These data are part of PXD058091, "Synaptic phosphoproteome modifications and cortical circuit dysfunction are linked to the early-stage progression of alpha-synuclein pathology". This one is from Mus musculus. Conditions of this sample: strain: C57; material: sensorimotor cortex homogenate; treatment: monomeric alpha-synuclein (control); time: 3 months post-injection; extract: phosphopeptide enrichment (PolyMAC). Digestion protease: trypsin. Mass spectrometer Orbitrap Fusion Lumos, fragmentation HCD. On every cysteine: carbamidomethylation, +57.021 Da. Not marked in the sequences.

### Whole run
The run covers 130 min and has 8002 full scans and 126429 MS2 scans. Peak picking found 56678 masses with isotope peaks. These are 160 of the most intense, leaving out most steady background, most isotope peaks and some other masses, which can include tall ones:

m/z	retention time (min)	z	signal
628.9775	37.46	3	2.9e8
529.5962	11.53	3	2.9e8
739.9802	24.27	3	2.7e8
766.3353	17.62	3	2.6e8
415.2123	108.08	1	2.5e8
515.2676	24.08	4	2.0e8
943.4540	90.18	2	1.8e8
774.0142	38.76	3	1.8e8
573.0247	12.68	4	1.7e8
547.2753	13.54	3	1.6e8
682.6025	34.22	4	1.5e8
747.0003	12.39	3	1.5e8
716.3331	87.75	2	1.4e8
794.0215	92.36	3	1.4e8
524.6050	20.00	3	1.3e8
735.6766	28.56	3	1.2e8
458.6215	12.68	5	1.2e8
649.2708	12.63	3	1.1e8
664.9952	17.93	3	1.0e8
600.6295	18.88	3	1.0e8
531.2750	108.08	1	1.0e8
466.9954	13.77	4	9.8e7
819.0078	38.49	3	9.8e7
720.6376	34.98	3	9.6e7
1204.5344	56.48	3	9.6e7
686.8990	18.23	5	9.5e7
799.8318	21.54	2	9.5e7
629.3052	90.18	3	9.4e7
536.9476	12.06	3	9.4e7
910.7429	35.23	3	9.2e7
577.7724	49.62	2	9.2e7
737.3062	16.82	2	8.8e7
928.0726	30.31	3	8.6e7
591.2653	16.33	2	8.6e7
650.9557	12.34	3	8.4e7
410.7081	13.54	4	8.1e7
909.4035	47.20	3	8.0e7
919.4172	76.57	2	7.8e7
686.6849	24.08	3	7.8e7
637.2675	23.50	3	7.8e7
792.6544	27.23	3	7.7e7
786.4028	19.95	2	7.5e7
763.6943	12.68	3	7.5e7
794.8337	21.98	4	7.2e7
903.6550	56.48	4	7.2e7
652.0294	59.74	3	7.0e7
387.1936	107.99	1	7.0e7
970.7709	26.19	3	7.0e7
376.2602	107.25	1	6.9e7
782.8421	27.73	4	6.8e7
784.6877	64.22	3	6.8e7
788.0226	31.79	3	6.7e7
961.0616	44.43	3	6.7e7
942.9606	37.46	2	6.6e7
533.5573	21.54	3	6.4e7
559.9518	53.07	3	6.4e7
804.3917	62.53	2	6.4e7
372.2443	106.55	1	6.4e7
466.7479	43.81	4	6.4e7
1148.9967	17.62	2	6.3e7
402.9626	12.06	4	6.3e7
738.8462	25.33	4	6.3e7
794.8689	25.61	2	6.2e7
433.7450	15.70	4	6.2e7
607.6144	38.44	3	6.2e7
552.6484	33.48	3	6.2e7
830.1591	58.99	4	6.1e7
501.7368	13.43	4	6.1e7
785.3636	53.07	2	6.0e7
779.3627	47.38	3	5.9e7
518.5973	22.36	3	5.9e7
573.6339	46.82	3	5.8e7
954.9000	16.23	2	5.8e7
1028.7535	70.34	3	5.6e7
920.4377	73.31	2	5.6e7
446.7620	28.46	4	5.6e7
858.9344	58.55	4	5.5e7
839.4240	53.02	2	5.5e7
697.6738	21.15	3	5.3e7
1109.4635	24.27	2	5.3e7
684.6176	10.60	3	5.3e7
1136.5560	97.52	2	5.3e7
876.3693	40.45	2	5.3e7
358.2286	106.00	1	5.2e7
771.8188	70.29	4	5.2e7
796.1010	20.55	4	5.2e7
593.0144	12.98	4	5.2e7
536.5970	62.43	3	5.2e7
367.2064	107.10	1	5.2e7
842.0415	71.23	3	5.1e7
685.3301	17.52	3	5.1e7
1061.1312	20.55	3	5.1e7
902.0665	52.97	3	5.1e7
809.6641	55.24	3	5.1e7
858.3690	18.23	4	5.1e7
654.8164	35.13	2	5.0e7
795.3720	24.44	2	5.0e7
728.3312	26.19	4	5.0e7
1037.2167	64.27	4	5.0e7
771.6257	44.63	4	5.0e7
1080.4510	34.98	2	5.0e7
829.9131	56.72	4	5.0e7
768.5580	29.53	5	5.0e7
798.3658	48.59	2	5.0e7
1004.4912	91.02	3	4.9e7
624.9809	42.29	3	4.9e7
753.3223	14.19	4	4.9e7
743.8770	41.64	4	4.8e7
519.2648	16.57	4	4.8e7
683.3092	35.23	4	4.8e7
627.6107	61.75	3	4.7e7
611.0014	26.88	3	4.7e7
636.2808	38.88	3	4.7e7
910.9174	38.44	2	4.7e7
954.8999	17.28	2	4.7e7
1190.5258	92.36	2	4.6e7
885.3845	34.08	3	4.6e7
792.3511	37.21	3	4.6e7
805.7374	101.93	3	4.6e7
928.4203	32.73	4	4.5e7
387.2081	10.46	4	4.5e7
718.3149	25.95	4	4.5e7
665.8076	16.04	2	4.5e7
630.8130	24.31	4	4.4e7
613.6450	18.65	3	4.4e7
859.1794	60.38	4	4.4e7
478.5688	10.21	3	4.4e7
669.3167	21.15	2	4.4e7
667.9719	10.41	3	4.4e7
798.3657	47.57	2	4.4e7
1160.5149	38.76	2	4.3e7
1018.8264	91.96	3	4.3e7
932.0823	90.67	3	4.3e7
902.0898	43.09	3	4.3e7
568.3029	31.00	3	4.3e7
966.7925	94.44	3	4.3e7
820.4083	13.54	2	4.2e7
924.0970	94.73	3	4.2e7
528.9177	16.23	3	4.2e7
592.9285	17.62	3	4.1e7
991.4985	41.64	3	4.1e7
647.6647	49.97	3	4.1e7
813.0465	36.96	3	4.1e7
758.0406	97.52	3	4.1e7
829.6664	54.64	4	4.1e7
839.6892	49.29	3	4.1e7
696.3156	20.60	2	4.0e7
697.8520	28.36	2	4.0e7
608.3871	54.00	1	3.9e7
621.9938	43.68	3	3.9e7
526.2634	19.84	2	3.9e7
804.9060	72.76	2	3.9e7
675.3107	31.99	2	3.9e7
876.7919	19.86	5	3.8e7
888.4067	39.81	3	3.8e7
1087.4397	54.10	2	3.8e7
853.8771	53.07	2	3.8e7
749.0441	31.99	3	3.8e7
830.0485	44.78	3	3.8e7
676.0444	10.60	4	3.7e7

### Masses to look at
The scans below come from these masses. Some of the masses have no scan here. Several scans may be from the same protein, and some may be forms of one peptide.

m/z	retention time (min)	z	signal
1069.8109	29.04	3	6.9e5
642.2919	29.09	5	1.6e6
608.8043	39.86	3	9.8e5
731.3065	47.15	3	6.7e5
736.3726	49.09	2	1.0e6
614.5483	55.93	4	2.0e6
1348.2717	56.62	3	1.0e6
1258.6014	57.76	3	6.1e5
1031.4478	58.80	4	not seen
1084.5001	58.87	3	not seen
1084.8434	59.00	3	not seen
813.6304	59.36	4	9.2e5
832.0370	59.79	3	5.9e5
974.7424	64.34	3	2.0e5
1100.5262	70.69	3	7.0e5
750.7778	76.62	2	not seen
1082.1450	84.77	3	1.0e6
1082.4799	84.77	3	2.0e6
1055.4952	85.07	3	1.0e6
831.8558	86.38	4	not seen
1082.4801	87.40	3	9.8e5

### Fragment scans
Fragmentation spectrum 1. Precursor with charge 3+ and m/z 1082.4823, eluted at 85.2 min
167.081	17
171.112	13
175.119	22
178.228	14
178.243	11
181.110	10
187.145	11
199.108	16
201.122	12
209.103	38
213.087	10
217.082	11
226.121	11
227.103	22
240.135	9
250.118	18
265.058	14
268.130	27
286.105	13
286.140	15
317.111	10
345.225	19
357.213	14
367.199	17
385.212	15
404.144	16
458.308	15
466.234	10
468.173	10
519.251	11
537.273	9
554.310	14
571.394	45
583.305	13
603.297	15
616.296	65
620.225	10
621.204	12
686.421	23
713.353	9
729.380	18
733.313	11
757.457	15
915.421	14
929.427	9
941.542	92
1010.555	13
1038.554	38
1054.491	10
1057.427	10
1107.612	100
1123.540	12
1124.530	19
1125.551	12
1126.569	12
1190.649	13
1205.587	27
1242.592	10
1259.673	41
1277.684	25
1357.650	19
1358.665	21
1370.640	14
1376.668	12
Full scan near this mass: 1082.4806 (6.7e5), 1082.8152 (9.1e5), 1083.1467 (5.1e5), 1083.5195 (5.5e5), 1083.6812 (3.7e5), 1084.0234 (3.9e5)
Matched peaks:
m/z 175.119: y1
m/z 217.082: b2
m/z 268.130: internal-GVE-18
m/z 286.105: b3-18
m/z 286.140: internal-GVE
m/z 317.111: internal-SND
m/z 345.225: y3
m/z 404.144: internal-SSND
m/z 458.308: y4
m/z 554.310: y11-98(2+)
m/z 571.394: y5
m/z 603.297: y11(2+)
m/z 620.225: b6
m/z 686.421: y6
m/z 733.313: b7
m/z 757.457: y7
m/z 929.427: y17(2+)
m/z 941.542: y9
m/z 1010.555: y10-98
m/z 1107.612: y11-98
m/z 1205.587: y11
m/z 1370.640: y26(2+)
Putative IDs: {"DTSSNDINGGVEPTPSTVS[Phospho]TPS[Phospho]PSADLLGLR via the M+1 peak": "25%", "DTSSNDINGGVEPTPST[Phospho]VSTPS[Phospho]PSADLLGLR via the M+1 peak": "20%", "DTSSNDINGGVEPTPSTVST[Phospho]PS[Phospho]PSADLLGLR via the M+1 peak": "15%", "DTSSNDIN[Deamidated]GGVEPTPS[Phospho]TVSTPS[Phospho]PSADLLGLR": "10%"}

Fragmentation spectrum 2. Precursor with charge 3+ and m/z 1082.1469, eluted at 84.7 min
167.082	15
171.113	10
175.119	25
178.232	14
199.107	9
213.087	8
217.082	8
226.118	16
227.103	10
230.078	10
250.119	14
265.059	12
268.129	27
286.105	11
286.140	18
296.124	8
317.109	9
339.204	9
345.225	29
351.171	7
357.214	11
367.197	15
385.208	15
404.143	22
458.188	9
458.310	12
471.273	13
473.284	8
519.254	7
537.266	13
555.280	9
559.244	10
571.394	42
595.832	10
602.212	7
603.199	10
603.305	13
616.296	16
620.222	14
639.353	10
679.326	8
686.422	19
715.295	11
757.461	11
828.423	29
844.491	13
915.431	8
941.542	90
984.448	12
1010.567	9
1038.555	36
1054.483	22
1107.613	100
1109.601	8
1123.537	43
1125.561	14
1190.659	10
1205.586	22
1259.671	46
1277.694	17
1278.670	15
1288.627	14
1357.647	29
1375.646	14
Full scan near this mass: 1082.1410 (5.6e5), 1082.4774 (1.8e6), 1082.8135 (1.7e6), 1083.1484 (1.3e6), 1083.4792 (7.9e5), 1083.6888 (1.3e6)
Matched peaks:
m/z 171.113: internal-LG
m/z 175.119: y1
m/z 199.107: internal-PT
m/z 217.082: b2
m/z 227.103: internal-EP
m/z 230.078: internal-ND
m/z 265.059: internal-PS[Phospho]
m/z 268.129: internal-GVE-18
m/z 286.105: b3-18
m/z 286.140: internal-GVE
m/z 317.109: internal-SND
m/z 345.225: y3
m/z 385.208: internal-PSTV
m/z 404.143: internal-SSND
m/z 458.310: y4
m/z 471.273: y9(2+)
m/z 571.394: y5
m/z 602.212: b6-18
m/z 603.199: b6-17
m/z 603.305: y11(2+)
m/z 620.222: b6
m/z 686.422: y6
m/z 715.295: b7-18
m/z 757.461: y7
m/z 844.491: y8
m/z 941.542: y9
m/z 1010.567: y10-98
m/z 1107.613: y11-98
m/z 1205.586: y11
m/z 1288.627: y12-98
m/z 1375.646: y13-98
Putative IDs: {"DTSSNDINGGVEPTPSTVST[Phospho]PS[Phospho]PSADLLGLR": "65%", "DTSSNDINGGVEPTPSTVS[Phospho]TPS[Phospho]PSADLLGLR": "15%", "DTSSNDINGGVEPT[Phospho]PSTVSTPS[Phospho]PSADLLGLR": "5%"}

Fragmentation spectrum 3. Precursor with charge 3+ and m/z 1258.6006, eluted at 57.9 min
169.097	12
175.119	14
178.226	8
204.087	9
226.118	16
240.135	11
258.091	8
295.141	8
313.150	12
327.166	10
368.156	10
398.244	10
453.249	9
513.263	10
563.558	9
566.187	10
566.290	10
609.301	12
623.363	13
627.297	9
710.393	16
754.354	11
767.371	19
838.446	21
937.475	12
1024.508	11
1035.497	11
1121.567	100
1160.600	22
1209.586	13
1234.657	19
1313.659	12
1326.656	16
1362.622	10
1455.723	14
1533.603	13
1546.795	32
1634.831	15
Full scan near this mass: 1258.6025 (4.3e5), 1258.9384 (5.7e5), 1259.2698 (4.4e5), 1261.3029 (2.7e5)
Matched peaks:
m/z 169.097: internal-PA
m/z 175.119: y1
m/z 226.118: internal-PQ
m/z 240.135: internal-PAA
m/z 258.091: internal-PC
m/z 295.141: internal-PSQ-18
m/z 313.150: internal-PSQ
m/z 368.156: b5-18
m/z 609.301: b7-18
m/z 623.363: y5
m/z 627.297: b7
m/z 710.393: y6
m/z 767.371: b9-18
m/z 838.446: y7
m/z 1024.508: y9
m/z 1121.567: y10
m/z 1234.657: y11
m/z 1546.795: y14
Putative IDs: {"GSPGSIQGTPCPGTQLGPQPAAS[Phospho]PSQLPADQSPHTLR via the M+1 peak": "40%", "GS[Phospho]PGSIQGTPCPGTQLGPQPAASPSQLPADQSPHTLR via the M+1 peak": "20%", "GSPGSIQGT[Phospho]PCPGTQLGPQPAASPSQLPADQSPHTLR via the M+1 peak": "10%", "GSPGS[Phospho]IQGTPCPGTQLGPQPAASPSQLPADQSPHTLR via the M+1 peak": "5%"}

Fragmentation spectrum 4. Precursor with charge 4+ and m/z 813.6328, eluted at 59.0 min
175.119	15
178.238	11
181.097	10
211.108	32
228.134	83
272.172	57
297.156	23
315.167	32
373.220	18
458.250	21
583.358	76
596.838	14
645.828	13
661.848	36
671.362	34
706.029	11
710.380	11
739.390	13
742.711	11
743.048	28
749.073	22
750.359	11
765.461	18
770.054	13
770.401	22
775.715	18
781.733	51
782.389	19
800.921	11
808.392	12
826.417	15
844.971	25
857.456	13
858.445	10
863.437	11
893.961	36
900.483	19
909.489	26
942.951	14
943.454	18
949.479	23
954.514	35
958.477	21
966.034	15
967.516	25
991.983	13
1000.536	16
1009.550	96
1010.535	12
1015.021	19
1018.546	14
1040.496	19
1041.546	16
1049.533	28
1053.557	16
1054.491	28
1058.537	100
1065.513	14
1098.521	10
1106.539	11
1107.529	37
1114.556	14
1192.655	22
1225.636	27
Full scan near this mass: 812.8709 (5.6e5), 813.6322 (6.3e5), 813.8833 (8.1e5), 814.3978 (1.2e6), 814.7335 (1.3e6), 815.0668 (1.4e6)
Matched peaks:
m/z 175.119: y1
m/z 228.134: a3
m/z 458.250: y3
m/z 661.848: y13(2+)
m/z 671.362: y6
m/z 857.456: y8
m/z 954.514: y9
m/z 1041.546: y10
m/z 1225.636: y12
Putative IDs: {"GTPVHT[Phospho]PKES[Phospho]PAGTPNPTPPSSPSVGGVPWR": "20%", "GT[Phospho]PVHTPKES[Phospho]PAGTPNPTPPSSPSVGGVPWR": "15%", "GTPVHTPKES[Phospho]PAGT[Phospho]PNPTPPSSPSVGGVPWR": "10%", "GT[Phospho]PVHT[Phospho]PKESPAGTPNPTPPSSPSVGGVPWR": "10%"}

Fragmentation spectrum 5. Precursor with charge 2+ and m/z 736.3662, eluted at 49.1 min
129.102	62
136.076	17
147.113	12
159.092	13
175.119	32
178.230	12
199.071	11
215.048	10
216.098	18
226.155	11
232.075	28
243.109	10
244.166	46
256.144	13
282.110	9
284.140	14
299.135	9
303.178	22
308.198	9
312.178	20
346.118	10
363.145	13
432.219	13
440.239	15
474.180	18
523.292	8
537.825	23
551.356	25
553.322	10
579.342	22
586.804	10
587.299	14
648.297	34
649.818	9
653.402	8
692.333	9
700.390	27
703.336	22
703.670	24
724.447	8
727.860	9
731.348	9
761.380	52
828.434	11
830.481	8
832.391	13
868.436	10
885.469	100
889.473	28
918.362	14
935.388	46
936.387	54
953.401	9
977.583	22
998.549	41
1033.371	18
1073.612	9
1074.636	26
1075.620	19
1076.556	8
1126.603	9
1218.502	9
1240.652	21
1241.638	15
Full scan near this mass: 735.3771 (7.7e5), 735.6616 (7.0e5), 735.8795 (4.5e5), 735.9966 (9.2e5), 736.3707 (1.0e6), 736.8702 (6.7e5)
Matched peaks:
m/z 175.119: y1
m/z 232.075: b2
m/z 312.178: y2
m/z 346.118: b3
m/z 440.239: y3
m/z 474.180: b4
m/z 553.322: y4
m/z 692.333: y11-17(2+)
m/z 700.390: y5
m/z 727.860: parent-17(2+)
m/z 868.436: y7-17
m/z 885.469: y7
m/z 998.549: y8
m/z 1126.603: y9
m/z 1240.652: y10
Putative IDs: {"ACNQLGQFLQHR": "99%"}

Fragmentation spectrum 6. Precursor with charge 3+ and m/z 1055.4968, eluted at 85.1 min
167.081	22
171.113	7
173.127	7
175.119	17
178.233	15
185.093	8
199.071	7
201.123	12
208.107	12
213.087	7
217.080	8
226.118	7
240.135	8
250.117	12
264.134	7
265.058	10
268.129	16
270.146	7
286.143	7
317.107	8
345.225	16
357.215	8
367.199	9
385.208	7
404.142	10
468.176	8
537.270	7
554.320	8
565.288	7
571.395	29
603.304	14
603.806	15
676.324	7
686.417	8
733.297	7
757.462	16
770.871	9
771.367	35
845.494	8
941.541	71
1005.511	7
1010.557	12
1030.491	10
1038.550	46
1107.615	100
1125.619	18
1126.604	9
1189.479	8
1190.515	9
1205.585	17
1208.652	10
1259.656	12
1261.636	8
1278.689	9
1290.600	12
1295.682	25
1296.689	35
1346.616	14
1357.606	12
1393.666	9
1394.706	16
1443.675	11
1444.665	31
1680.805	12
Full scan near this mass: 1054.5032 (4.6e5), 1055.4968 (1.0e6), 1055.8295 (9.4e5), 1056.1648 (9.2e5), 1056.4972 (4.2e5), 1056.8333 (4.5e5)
Matched peaks:
m/z 167.081: internal-PS-18
m/z 171.113: internal-LG
m/z 173.127: internal-TV-28
m/z 175.119: y1
m/z 185.093: internal-PS
m/z 199.071: b2-18
m/z 201.123: internal-TV
m/z 217.080: b2
m/z 265.058: internal-PS[Phospho]
m/z 317.107: internal-SND
m/z 345.225: y3
m/z 385.208: internal-PSTV
m/z 404.142: internal-SSND
m/z 554.320: y11-98(2+)
m/z 571.395: y5
m/z 603.304: y11(2+)
m/z 603.806: y11(2+)+i
m/z 686.417: y6
m/z 733.297: b7
m/z 757.462: y7
m/z 941.541: y9
m/z 1010.557: y10-98
m/z 1107.615: y11-98
m/z 1189.479: b12
m/z 1205.585: y11
m/z 1208.652: y12-98
m/z 1295.682: y13-98
m/z 1296.689: y13-98+i
m/z 1393.666: y13
m/z 1680.805: y16
Putative IDs: {"DTSSNDINGGVEPTPSTVSTPS[Phospho]PSADLLGLR": "90%"}

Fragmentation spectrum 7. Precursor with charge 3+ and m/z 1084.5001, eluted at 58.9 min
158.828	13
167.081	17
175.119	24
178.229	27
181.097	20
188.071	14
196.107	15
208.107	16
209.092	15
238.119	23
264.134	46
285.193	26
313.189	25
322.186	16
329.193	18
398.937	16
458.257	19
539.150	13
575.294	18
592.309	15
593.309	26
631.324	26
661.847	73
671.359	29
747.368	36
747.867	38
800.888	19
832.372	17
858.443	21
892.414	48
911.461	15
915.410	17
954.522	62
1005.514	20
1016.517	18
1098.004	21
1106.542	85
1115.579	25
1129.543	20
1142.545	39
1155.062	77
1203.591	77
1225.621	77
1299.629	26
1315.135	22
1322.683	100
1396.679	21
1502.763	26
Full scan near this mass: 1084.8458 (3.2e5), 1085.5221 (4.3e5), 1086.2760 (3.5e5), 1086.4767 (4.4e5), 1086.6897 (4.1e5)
Matched peaks:
m/z 175.119: y1
m/z 238.119: b3-18
m/z 313.189: internal-VGGV
m/z 458.257: y3
m/z 575.294: b6-18
m/z 593.309: b6
m/z 661.847: y13(2+)
m/z 671.359: y6
m/z 800.888: y15(2+)
m/z 954.522: y9
m/z 1016.517: b10-98
m/z 1225.621: y12
m/z 1322.683: y13
m/z 1502.763: y15-98
Putative IDs: {"GTPVHTPKES[Phospho]PAGTPNPT[Phospho]PPSSPSVGGVPWR": "40%", "GTPVHTPKES[Phospho]PAGT[Phospho]PNPTPPSSPSVGGVPWR": "25%", "GTPVHTPKESPAGT[Phospho]PNPT[Phospho]PPSSPSVGGVPWR": "15%"}

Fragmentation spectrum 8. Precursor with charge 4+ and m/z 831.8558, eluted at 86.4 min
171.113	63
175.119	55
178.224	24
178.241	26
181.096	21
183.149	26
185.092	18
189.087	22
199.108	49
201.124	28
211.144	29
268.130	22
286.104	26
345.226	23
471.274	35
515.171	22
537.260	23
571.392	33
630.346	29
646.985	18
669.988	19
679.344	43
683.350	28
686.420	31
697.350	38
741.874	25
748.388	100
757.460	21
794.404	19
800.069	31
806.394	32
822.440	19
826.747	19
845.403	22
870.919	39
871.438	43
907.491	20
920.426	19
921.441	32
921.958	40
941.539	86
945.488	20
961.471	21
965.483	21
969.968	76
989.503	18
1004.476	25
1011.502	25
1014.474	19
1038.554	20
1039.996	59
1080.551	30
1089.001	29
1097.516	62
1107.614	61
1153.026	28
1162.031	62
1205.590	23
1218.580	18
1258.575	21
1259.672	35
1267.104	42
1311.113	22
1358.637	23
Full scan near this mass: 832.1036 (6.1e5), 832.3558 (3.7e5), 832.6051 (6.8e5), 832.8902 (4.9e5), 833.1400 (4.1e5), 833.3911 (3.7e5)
Matched peaks:
m/z 175.119: y1
m/z 189.087: a2
m/z 286.104: b3-98
m/z 345.226: y3
m/z 471.274: y9(2+)
m/z 571.392: y5
m/z 686.420: y6
m/z 697.350: y13(2+)
m/z 757.460: y7
m/z 941.539: y9
m/z 1107.614: y11-98
m/z 1162.031: y22-18(2+)
m/z 1205.590: y11
Putative IDs: {"DTS[Phospho]SNDINGGVEPT[Phospho]PSTVSTPS[Phospho]PSADLLGLR": "5%", "DTSSNDINGGVEPTPSTVS[Phospho]T[Phospho]PS[Phospho]PSADLLGLR": "5%", "DTSSNDINGGVEPT[Phospho]PS[Phospho]TVSTPS[Phospho]PSADLLGLR": "5%", "DTSSNDINGGVEPTPST[Phospho]VST[Phospho]PS[Phospho]PSADLLGLR": "5%"}

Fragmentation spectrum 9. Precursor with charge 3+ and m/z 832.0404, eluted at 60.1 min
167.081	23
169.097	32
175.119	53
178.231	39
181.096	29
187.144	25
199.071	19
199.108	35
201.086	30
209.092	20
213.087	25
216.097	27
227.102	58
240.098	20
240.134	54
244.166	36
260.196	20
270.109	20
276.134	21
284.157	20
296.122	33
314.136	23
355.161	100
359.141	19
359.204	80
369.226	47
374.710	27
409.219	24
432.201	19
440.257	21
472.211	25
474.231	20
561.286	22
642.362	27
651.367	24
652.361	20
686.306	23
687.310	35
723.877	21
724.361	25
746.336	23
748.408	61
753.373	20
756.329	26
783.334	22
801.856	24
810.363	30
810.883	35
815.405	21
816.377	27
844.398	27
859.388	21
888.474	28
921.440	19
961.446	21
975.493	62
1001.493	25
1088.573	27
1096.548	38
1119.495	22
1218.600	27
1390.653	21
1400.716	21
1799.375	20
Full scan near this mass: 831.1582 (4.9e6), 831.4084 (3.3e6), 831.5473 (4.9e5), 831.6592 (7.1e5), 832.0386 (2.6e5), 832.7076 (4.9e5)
Matched peaks:
m/z 175.119: y1
m/z 369.226: y3
m/z 374.710: y7(2+)
m/z 409.219: y8-98(2+)
m/z 440.257: y4
m/z 651.367: y6
m/z 748.408: y7
m/z 888.474: y9-98
m/z 975.493: y10-98
m/z 1088.573: y11-98
Putative IDs: {"TSPDTTFAEPTCLSAS[Phospho]PPNAPPR": "90%"}

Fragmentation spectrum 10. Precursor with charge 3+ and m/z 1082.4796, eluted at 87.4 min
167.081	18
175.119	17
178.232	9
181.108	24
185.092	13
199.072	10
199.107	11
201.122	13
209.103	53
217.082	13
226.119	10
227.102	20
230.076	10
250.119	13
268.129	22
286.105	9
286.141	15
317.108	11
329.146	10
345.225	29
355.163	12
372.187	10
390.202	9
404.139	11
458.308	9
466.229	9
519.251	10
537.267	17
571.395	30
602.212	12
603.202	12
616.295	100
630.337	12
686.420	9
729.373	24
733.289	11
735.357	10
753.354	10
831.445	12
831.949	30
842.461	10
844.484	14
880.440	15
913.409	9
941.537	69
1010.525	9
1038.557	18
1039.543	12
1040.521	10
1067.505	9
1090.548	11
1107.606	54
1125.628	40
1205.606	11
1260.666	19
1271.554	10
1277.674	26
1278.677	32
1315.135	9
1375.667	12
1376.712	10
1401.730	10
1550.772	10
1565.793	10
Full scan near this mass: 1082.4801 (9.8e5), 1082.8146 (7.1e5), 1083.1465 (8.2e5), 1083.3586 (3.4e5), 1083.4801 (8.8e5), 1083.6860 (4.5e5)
Matched peaks:
m/z 175.119: y1
m/z 199.072: b2-18
m/z 217.082: b2
m/z 268.129: internal-GVE-18
m/z 286.105: b3-18
m/z 286.141: internal-GVE
m/z 317.108: internal-SND
m/z 345.225: y3
m/z 404.139: internal-SSND
m/z 458.308: y4
m/z 571.395: y5
m/z 602.212: b6-18
m/z 686.420: y6
m/z 733.289: b7
m/z 844.484: y8
m/z 880.440: y17-98(2+)
m/z 941.537: y9
m/z 1090.548: y10-18
m/z 1107.606: y11-98
m/z 1205.606: y11
m/z 1375.667: y13-98
Putative IDs: {"DTSSNDINGGVEPTPSTVST[Phospho]PS[Phospho]PSADLLGLR via the M+1 peak": "30%", "DTSSNDINGGVEPTPSTVS[Phospho]TPS[Phospho]PSADLLGLR via the M+1 peak": "20%", "DTSSNDINGGVEPTPSTVS[Phospho]T[Phospho]PSPSADLLGLR via the M+1 peak": "20%"}

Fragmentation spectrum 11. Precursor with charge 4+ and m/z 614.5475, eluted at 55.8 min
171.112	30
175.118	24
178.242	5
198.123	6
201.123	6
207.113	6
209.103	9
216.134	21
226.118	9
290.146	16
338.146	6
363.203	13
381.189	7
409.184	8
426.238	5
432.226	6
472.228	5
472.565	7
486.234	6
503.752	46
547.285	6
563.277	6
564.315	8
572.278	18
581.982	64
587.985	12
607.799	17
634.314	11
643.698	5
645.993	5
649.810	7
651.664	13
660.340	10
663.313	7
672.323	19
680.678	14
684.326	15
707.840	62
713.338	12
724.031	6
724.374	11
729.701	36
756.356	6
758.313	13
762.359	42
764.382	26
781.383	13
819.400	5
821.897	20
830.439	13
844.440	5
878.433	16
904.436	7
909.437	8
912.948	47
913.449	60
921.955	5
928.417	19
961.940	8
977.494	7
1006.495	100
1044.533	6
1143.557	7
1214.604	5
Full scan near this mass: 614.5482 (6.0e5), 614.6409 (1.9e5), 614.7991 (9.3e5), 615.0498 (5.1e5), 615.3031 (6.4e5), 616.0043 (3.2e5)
Matched peaks:
m/z 171.112: b2
m/z 175.118: y1
m/z 198.123: internal-PQ-28
m/z 209.103: internal-AH
m/z 216.134: internal-SK
m/z 226.118: internal-PQ
m/z 290.146: y2
m/z 338.146: internal-EAH
m/z 363.203: internal-FSK
m/z 409.184: internal-KS[Phospho]L
m/z 472.228: y12(3+)
m/z 472.565: y12(3+)+i
m/z 503.752: y8(2+)
m/z 547.285: y4
m/z 563.277: y9-18(2+)
m/z 572.278: y9(2+)
m/z 607.799: y10(2+)
m/z 634.314: y5
m/z 663.313: y11-18(2+)
m/z 672.323: y11(2+)
m/z 684.326: y17(3+)
m/z 707.840: y12(2+)
m/z 713.338: y18(3+)
m/z 762.359: y19(3+)
m/z 764.382: y13(2+)
m/z 781.383: y6
m/z 821.897: y14(2+)
m/z 830.439: b8-98
m/z 878.433: y15(2+)
m/z 909.437: y7
m/z 912.948: y16-98(2+)
m/z 913.449: y16-98(2+)+i
m/z 928.417: b8
m/z 961.940: y16(2+)
m/z 1006.495: y8
m/z 1143.557: y9
m/z 1214.604: y10
Putative IDs: {"AVFSKS[Phospho]LDIAEAHPQFSKEDR": "75%", "AVFS[Phospho]KSLDIAEAHPQFSKEDR": "25%"}

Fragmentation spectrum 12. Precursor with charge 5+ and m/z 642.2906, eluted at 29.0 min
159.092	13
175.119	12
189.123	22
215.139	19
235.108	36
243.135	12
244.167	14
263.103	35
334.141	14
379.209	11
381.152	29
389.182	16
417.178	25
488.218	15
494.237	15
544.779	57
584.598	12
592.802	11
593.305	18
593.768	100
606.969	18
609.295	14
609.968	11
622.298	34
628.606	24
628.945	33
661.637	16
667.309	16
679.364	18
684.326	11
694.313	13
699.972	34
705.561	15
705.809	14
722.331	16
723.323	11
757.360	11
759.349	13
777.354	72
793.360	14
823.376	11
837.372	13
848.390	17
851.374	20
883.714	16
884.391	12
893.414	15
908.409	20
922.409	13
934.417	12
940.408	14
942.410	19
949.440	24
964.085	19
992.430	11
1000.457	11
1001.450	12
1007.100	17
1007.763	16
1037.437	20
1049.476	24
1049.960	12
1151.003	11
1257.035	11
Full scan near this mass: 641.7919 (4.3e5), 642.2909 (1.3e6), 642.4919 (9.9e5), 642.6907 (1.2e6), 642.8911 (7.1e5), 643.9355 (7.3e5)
Matched peaks:
m/z 189.123: y2
m/z 379.209: internal-QHL
m/z 381.152: b3
m/z 494.237: b4
m/z 622.298: b5
m/z 628.606: b16(3+)
m/z 628.945: b16(3+)+i
m/z 661.637: b17(3+)
m/z 699.972: b18(3+)
m/z 883.714: b23(3+)
m/z 884.391: y18-98(2+)
m/z 893.414: b16-98(2+)
m/z 940.408: b25(3+)
m/z 942.410: b16(2+)
m/z 964.085: b26(3+)
m/z 1000.457: b18-98(2+)
m/z 1007.100: b27(3+)
Putative IDs: {"DQHLQPSKDHRTS[Phospho]ASDVDADNNHLGAEVA": "45%", "DQHLQPSKDHRT[Phospho]SASDVDADNNHLGAEVA": "20%", "DQHLQPSKDHRTSAS[Phospho]DVDADNNHLGAEVA": "15%", "DQHLQPS[Phospho]KDHRTSASDVDADNNHLGAEVA": "5%"}

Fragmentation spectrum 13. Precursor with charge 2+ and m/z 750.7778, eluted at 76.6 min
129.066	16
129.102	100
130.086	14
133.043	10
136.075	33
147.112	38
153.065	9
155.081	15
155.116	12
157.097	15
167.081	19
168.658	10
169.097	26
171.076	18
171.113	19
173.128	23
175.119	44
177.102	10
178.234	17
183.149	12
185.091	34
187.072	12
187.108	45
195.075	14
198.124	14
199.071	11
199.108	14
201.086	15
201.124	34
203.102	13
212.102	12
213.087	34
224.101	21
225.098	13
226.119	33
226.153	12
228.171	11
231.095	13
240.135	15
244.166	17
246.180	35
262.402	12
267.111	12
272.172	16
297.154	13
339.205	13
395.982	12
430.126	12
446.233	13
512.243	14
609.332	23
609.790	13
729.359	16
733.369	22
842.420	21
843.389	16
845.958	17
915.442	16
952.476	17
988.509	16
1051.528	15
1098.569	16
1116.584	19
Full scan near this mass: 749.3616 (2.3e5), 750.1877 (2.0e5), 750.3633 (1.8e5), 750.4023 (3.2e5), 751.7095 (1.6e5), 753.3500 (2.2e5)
Matched peaks: none
Putative IDs: no peptide assigned

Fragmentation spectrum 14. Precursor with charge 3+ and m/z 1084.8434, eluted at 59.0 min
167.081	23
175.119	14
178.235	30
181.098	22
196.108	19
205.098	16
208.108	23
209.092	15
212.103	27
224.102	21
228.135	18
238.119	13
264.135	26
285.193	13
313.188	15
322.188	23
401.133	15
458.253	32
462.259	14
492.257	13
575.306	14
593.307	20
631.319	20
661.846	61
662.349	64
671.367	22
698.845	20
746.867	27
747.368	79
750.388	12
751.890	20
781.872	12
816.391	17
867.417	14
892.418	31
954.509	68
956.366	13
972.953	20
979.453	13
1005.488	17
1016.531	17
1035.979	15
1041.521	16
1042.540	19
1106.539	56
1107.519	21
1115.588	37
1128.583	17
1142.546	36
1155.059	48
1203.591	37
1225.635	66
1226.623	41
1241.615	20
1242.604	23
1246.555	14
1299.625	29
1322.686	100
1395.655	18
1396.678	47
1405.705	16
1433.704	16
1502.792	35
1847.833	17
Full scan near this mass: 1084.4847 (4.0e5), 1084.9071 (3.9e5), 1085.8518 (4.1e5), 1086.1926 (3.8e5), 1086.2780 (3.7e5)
Matched peaks:
m/z 175.119: y1
m/z 228.135: a3
m/z 238.119: b3-18
m/z 313.188: internal-VGGV
m/z 458.253: y3
m/z 492.257: b5
m/z 593.307: b6
m/z 661.846: y13(2+)
m/z 662.349: y13(2+)+i
m/z 671.367: y6
m/z 751.890: y15-98(2+)
m/z 954.509: y9
m/z 1016.531: b10-98
m/z 1128.583: y11
m/z 1225.635: y12
m/z 1241.615: b13-98
m/z 1322.686: y13
m/z 1405.705: y14-98
m/z 1502.792: y15-98
Putative IDs: {"GTPVHTPKES[Phospho]PAGTPNPT[Phospho]PPSSPSVGGVPWR via the M+1 peak": "50%", "GTPVHTPKESPAGT[Phospho]PNPT[Phospho]PPSSPSVGGVPWR via the M+1 peak": "25%", "GTPVHTPKES[Phospho]PAGT[Phospho]PNPTPPSSPSVGGVPWR via the M+1 peak": "10%"}

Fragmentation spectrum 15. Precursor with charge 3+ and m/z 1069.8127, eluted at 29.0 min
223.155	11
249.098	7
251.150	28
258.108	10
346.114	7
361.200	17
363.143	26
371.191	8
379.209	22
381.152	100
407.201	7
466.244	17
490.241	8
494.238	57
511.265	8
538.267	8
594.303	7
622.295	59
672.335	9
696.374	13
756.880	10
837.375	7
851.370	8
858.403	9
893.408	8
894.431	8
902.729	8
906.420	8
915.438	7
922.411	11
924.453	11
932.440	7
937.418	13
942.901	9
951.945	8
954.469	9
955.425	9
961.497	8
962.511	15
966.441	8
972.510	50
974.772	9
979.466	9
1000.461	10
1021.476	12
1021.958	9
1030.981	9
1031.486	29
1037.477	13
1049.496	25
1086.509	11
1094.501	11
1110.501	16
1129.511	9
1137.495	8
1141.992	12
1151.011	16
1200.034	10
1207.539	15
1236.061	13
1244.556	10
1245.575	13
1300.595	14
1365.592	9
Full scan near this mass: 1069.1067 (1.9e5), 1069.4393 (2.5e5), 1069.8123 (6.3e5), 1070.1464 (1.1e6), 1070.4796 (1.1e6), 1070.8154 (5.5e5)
Matched peaks:
m/z 223.155: internal-HL-28
m/z 251.150: internal-HL
m/z 258.108: internal-GAE
m/z 363.143: b3-18
m/z 371.191: y4-18
m/z 379.209: internal-QHL
m/z 381.152: b3
m/z 466.244: a4
m/z 494.238: b4
m/z 594.303: a5
m/z 622.295: b5
m/z 696.374: y7
m/z 756.880: b13-98(2+)
m/z 893.408: b16-98(2+)
m/z 924.453: y9
m/z 1000.461: b18-98(2+)
m/z 1021.476: y10-18
m/z 1030.981: y20-98(2+)
m/z 1031.486: b9-18
m/z 1049.496: b9
m/z 1110.501: y11
m/z 1137.495: y21(2+)
m/z 1207.539: y12-18
m/z 1244.556: y24-98(2+)
Putative IDs: {"DQHLQPSKDHRTS[Phospho]ASDVDADNNHLGAEVA": "45%", "DQHLQPSKDHRTSAS[Phospho]DVDADNNHLGAEVA": "20%", "DQHLQPSKDHRT[Phospho]SASDVDADNNHLGAEVA": "20%"}

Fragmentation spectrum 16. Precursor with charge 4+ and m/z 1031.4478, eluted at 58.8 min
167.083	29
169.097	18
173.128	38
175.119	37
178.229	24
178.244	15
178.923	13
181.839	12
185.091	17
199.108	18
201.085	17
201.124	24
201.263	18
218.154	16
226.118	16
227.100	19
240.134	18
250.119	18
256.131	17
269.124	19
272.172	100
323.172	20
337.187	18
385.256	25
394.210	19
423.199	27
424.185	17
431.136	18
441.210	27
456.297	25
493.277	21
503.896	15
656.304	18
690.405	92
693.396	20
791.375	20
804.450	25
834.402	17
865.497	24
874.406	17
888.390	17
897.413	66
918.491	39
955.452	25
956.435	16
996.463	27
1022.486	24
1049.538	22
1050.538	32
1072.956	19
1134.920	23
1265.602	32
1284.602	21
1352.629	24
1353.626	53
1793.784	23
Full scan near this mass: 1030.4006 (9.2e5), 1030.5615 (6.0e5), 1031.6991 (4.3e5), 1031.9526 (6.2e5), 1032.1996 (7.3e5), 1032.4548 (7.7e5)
Matched peaks:
m/z 167.083: internal-PS-18
m/z 169.097: internal-AP
m/z 173.128: a2
m/z 175.119: y1
m/z 185.091: internal-PS
m/z 199.108: internal-PT
m/z 201.124: b2
m/z 226.118: internal-APG
m/z 269.124: internal-PGN
m/z 272.172: y2
m/z 337.187: y6-17(2+)
m/z 385.256: y3
m/z 394.210: y7-17(2+)
m/z 441.210: internal-PGNTA
m/z 456.297: y4
m/z 690.405: y6
m/z 693.396: b8-98
m/z 791.375: b8
m/z 804.450: y7
m/z 897.413: y17(2+)
m/z 918.491: y8
m/z 996.463: y19(2+)
m/z 1049.538: y9
m/z 1265.602: y11
m/z 1352.629: y12
Putative IDs: {"TVVGPS[Phospho]VAPGNTAPS[Phospho]PSS[Phospho]PTSPTPDGTASSEMNNPHAIPR": "20%", "TVVGPS[Phospho]VAPGNTAPS[Phospho]PSSPTS[Phospho]PTPDGTASSEMNNPHAIPR": "20%", "TVVGPSVAPGNT[Phospho]APS[Phospho]PSS[Phospho]PTSPTPDGTASSEMNNPHAIPR": "10%", "TVVGPSVAPGNT[Phospho]APS[Phospho]PSSPTS[Phospho]PTPDGTASSEMNNPHAIPR": "10%"}

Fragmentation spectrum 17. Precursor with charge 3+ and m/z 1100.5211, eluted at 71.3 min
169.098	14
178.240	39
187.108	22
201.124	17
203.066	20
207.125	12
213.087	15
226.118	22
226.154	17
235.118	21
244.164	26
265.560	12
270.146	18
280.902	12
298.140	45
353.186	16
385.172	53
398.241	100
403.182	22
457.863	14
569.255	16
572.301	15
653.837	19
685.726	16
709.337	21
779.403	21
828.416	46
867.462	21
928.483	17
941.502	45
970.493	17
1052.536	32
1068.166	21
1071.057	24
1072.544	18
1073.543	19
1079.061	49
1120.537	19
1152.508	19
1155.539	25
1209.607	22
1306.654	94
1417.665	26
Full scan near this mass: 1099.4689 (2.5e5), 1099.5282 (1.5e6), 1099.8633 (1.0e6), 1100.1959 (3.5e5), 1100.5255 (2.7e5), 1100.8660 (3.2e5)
Matched peaks:
m/z 169.098: internal-PA
m/z 187.108: internal-SV
m/z 201.124: internal-SL
m/z 203.066: b2
m/z 207.125: internal-PH-28
m/z 226.118: internal-QP
m/z 226.154: y2-18
m/z 235.118: internal-PH
m/z 244.164: y2
m/z 298.140: b3-18
m/z 385.172: b4-18
m/z 398.241: y4
m/z 403.182: b4
m/z 572.301: y6
m/z 653.837: y13(2+)
m/z 709.337: y14-17(2+)
m/z 828.416: y9
m/z 941.502: y10
m/z 1072.544: y11
m/z 1073.543: y11+i
m/z 1079.061: y22(2+)
m/z 1209.607: y12
m/z 1306.654: y13
m/z 1417.665: y14-17
Putative IDs: {"DSLSVSSNDAS[Phospho]PPASVASLQPHMIGAQSSPGPK": "60%", "DSLSVSS[Phospho]NDASPPASVASLQPHMIGAQSSPGPK": "20%", "DSLSVS[Phospho]SNDASPPASVASLQPHMIGAQSSPGPK": "10%"}

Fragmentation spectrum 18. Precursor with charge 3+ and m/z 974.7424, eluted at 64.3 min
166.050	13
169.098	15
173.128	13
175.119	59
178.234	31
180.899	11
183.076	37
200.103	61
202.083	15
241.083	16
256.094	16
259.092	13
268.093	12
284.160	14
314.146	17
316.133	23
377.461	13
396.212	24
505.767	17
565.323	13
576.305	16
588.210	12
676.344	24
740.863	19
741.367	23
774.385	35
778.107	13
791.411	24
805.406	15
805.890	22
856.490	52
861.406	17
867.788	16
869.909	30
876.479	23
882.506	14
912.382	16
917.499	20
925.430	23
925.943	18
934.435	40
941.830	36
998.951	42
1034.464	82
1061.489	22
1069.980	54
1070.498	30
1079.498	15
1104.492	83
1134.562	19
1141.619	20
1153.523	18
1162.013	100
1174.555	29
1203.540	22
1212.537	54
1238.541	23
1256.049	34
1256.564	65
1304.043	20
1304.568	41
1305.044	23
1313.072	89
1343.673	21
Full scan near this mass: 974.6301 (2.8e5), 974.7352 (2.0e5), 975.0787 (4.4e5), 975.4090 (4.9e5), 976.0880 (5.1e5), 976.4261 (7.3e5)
Matched peaks:
m/z 175.119: y1
m/z 183.076: b2-17
m/z 200.103: b2
m/z 202.083: internal-NS
m/z 241.083: internal-EE-18
m/z 259.092: internal-EE
m/z 314.146: b3
m/z 396.212: y6(2+)
m/z 565.323: y4
m/z 576.305: y10(2+)
m/z 676.344: y12(2+)
m/z 740.863: y13(2+)
m/z 741.367: y13(2+)+i
m/z 774.385: y6-17
m/z 791.411: y6
m/z 861.406: y15-17(2+)
m/z 869.909: y15(2+)
m/z 925.430: y16-18(2+)
m/z 934.435: y16(2+)
m/z 998.951: y17(2+)
m/z 1034.464: y18(2+)
m/z 1061.489: y19-17(2+)
m/z 1069.980: y19(2+)
m/z 1104.492: y20-98(2+)
m/z 1134.562: y10-17
m/z 1162.013: y21-98(2+)
m/z 1212.537: y22-98(2+)
m/z 1256.049: y23-98(2+)
m/z 1305.044: y23(2+)
m/z 1313.072: y24-98(2+)
Putative IDs: {"AQNSTDS[Phospho]AAEEEEEAEAAAFPEAYRR": "99%"}

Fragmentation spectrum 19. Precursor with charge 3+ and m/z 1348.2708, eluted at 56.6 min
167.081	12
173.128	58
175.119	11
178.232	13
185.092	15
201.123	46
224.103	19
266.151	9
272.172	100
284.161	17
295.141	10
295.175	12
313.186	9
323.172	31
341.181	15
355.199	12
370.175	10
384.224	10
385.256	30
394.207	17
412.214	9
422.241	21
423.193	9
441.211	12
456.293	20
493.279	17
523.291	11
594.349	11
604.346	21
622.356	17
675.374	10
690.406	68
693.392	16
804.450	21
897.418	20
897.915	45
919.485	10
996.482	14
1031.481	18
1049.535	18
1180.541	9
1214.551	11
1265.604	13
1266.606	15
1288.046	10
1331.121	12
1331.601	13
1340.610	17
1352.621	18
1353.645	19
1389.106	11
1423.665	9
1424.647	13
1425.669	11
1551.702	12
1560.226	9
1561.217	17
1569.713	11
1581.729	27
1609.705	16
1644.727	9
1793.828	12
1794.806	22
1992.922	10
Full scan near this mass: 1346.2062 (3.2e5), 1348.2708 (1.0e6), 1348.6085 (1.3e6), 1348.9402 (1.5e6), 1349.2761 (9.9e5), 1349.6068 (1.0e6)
Matched peaks:
m/z 167.081: internal-PS-18
m/z 173.128: a2
m/z 175.119: y1
m/z 185.092: internal-PS
m/z 201.123: b2
m/z 272.172: y2
m/z 370.175: internal-PGNT
m/z 385.256: y3
m/z 441.211: internal-PGNTA
m/z 456.293: y4
m/z 523.291: b6-98
m/z 622.356: b7-98
m/z 690.406: y6
m/z 693.392: b8-98
m/z 804.450: y7
m/z 897.418: y17(2+)
m/z 1031.481: y20-17(2+)
m/z 1049.535: y9
m/z 1214.551: b13-17
m/z 1265.604: y11
m/z 1266.606: y11+i
m/z 1352.621: y12
m/z 1423.665: y13
m/z 1581.729: y15
m/z 1793.828: y17
m/z 1794.806: y36-98(2+)
Putative IDs: {"TVVGPS[Phospho]VAPGNTAPSPSS[Phospho]PTSPTPDGTASSEMNNPHAIPR": "10%", "TVVGPSVAPGNTAPS[Phospho]PSS[Phospho]PTSPTPDGTASSEMNNPHAIPR": "10%", "TVVGPS[Phospho]VAPGNTAPS[Phospho]PSSPTSPTPDGTASSEMNNPHAIPR": "10%", "TVVGPS[Phospho]VAPGNTAPSPSSPTS[Phospho]PTPDGTASSEMNNPHAIPR": "10%"}

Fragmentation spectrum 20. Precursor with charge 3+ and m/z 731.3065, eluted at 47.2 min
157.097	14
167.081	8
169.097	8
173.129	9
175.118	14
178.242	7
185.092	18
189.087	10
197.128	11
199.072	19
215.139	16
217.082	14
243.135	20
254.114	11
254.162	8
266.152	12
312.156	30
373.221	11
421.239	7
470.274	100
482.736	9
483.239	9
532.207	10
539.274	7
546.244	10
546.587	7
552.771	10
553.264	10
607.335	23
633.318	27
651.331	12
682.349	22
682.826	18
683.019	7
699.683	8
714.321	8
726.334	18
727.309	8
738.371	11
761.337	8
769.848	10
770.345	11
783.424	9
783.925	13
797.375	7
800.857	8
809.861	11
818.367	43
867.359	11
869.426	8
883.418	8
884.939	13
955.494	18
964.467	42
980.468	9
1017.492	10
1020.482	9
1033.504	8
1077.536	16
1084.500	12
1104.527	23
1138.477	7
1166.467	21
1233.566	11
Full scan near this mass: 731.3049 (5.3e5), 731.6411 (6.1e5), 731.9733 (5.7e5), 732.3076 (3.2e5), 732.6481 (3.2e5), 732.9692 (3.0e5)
Matched peaks:
m/z 157.097: internal-PS-28
m/z 167.081: internal-PS-18
m/z 175.118: y1
m/z 185.092: internal-PS
m/z 189.087: a2
m/z 199.072: b2-18
m/z 215.139: internal-LE-28
m/z 217.082: b2
m/z 243.135: internal-LE
m/z 312.156: b3-18
m/z 373.221: y3
m/z 470.274: y4
m/z 482.736: y8(2+)
m/z 483.239: y8(2+)+i
m/z 532.207: internal-PSSME
m/z 552.771: y10-98(2+)
m/z 607.335: y5
m/z 726.334: y13-98(2+)
m/z 738.371: y6
m/z 769.848: y14-98(2+)
m/z 770.345: y14-98(2+)+i
m/z 818.367: y15-98(2+)
m/z 867.359: y15(2+)
m/z 964.467: y8
m/z 1033.504: y9-98
m/z 1104.527: y10-98
m/z 1233.566: y11-98
Putative IDs: {"ESLEPSSMEAS[Phospho]PEMHPPTR": "99%"}

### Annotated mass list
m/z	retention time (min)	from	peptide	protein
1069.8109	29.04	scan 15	DQHLQPSKDHRTS[Phospho]ASDVDADNNHLGAEVA (site uncertain)	Sema4a
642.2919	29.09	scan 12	DQHLQPSKDHRTS[Phospho]ASDVDADNNHLGAEVA (site uncertain)	Sema4a
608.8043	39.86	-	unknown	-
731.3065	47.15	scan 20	ESLEPSSMEAS[Phospho]PEMHPPTR	Begain
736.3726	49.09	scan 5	ACNQLGQFLQHR	Ap2a1 (or a close relative)
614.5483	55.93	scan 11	AVFSKS[Phospho]LDIAEAHPQFSKEDR (site uncertain)	Brsk2
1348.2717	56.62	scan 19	TVVGPS[Phospho]VAPGNTAPSPSS[Phospho]PTSPTPDGTASSEMNNPHAIPR (only a guess)	Numb, if the peptide is right
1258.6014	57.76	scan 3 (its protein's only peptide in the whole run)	GSPGSIQGTPCPGTQLGPQPAAS[Phospho]PSQLPADQSPHTLR via the M+1 peak (only a guess)	Arhgap44, if the peptide is right (rests on one peptide)
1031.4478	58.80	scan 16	TVVGPS[Phospho]VAPGNTAPS[Phospho]PSS[Phospho]PTSPTPDGTASSEMNNPHAIPR (only a guess)	Numb, if the peptide is right
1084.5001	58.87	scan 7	GTPVHTPKES[Phospho]PAGTPNPT[Phospho]PPSSPSVGGVPWR (only a guess)	Brsk2, if the peptide is right
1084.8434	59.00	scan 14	GTPVHTPKES[Phospho]PAGTPNPT[Phospho]PPSSPSVGGVPWR via the M+1 peak (site uncertain)	Brsk2
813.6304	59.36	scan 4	GTPVHT[Phospho]PKES[Phospho]PAGTPNPTPPSSPSVGGVPWR (only a guess)	Brsk2, if the peptide is right
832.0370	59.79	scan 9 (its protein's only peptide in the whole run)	TSPDTTFAEPTCLSAS[Phospho]PPNAPPR	Arhgap10 (rests on one peptide)
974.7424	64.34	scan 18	AQNSTDS[Phospho]AAEEEEEAEAAAFPEAYRR	Begain
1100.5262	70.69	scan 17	DSLSVSSNDAS[Phospho]PPASVASLQPHMIGAQSSPGPK (site uncertain)	Trio
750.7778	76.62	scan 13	unknown	-
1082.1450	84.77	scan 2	DTSSNDINGGVEPTPSTVST[Phospho]PS[Phospho]PSADLLGLR (site uncertain)	Ap2a1
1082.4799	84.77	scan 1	DTSSNDINGGVEPTPSTVS[Phospho]TPS[Phospho]PSADLLGLR via the M+1 peak (only a guess)	Ap2a1, if the peptide is right
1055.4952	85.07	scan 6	DTSSNDINGGVEPTPSTVSTPS[Phospho]PSADLLGLR	Ap2a1
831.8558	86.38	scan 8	DTS[Phospho]SNDINGGVEPT[Phospho]PSTVSTPS[Phospho]PSADLLGLR (only a guess)	Ap2a1, if the peptide is right
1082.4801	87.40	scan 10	DTSSNDINGGVEPTPSTVST[Phospho]PS[Phospho]PSADLLGLR via the M+1 peak (only a guess)	Ap2a1, if the peptide is right

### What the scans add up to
- Scans 2, 5 and 6: 2 peptides of AP-2 complex subunit alpha-1 (Ap2a1, P17426). These scans cover residues 330-341 and 634-664 of its 977 residues. 1 of the peptides could also come from a close relative. Scans 1, 8 and 10 may belong here too.
- Scans 11 and 14: 2 peptides of BR serine/threonine kinase 2 (Brsk2, G3UWV4). These scans cover residues 412-432 and 469-499 of its 697 residues. Scans 4 and 7 may belong here too.
- Scans 18 and 20: 2 peptides of Brain-enriched guanylate kinase-associated protein (Begain, Q68EF6). These scans cover residues 259-284 and 550-568 of its 600 residues.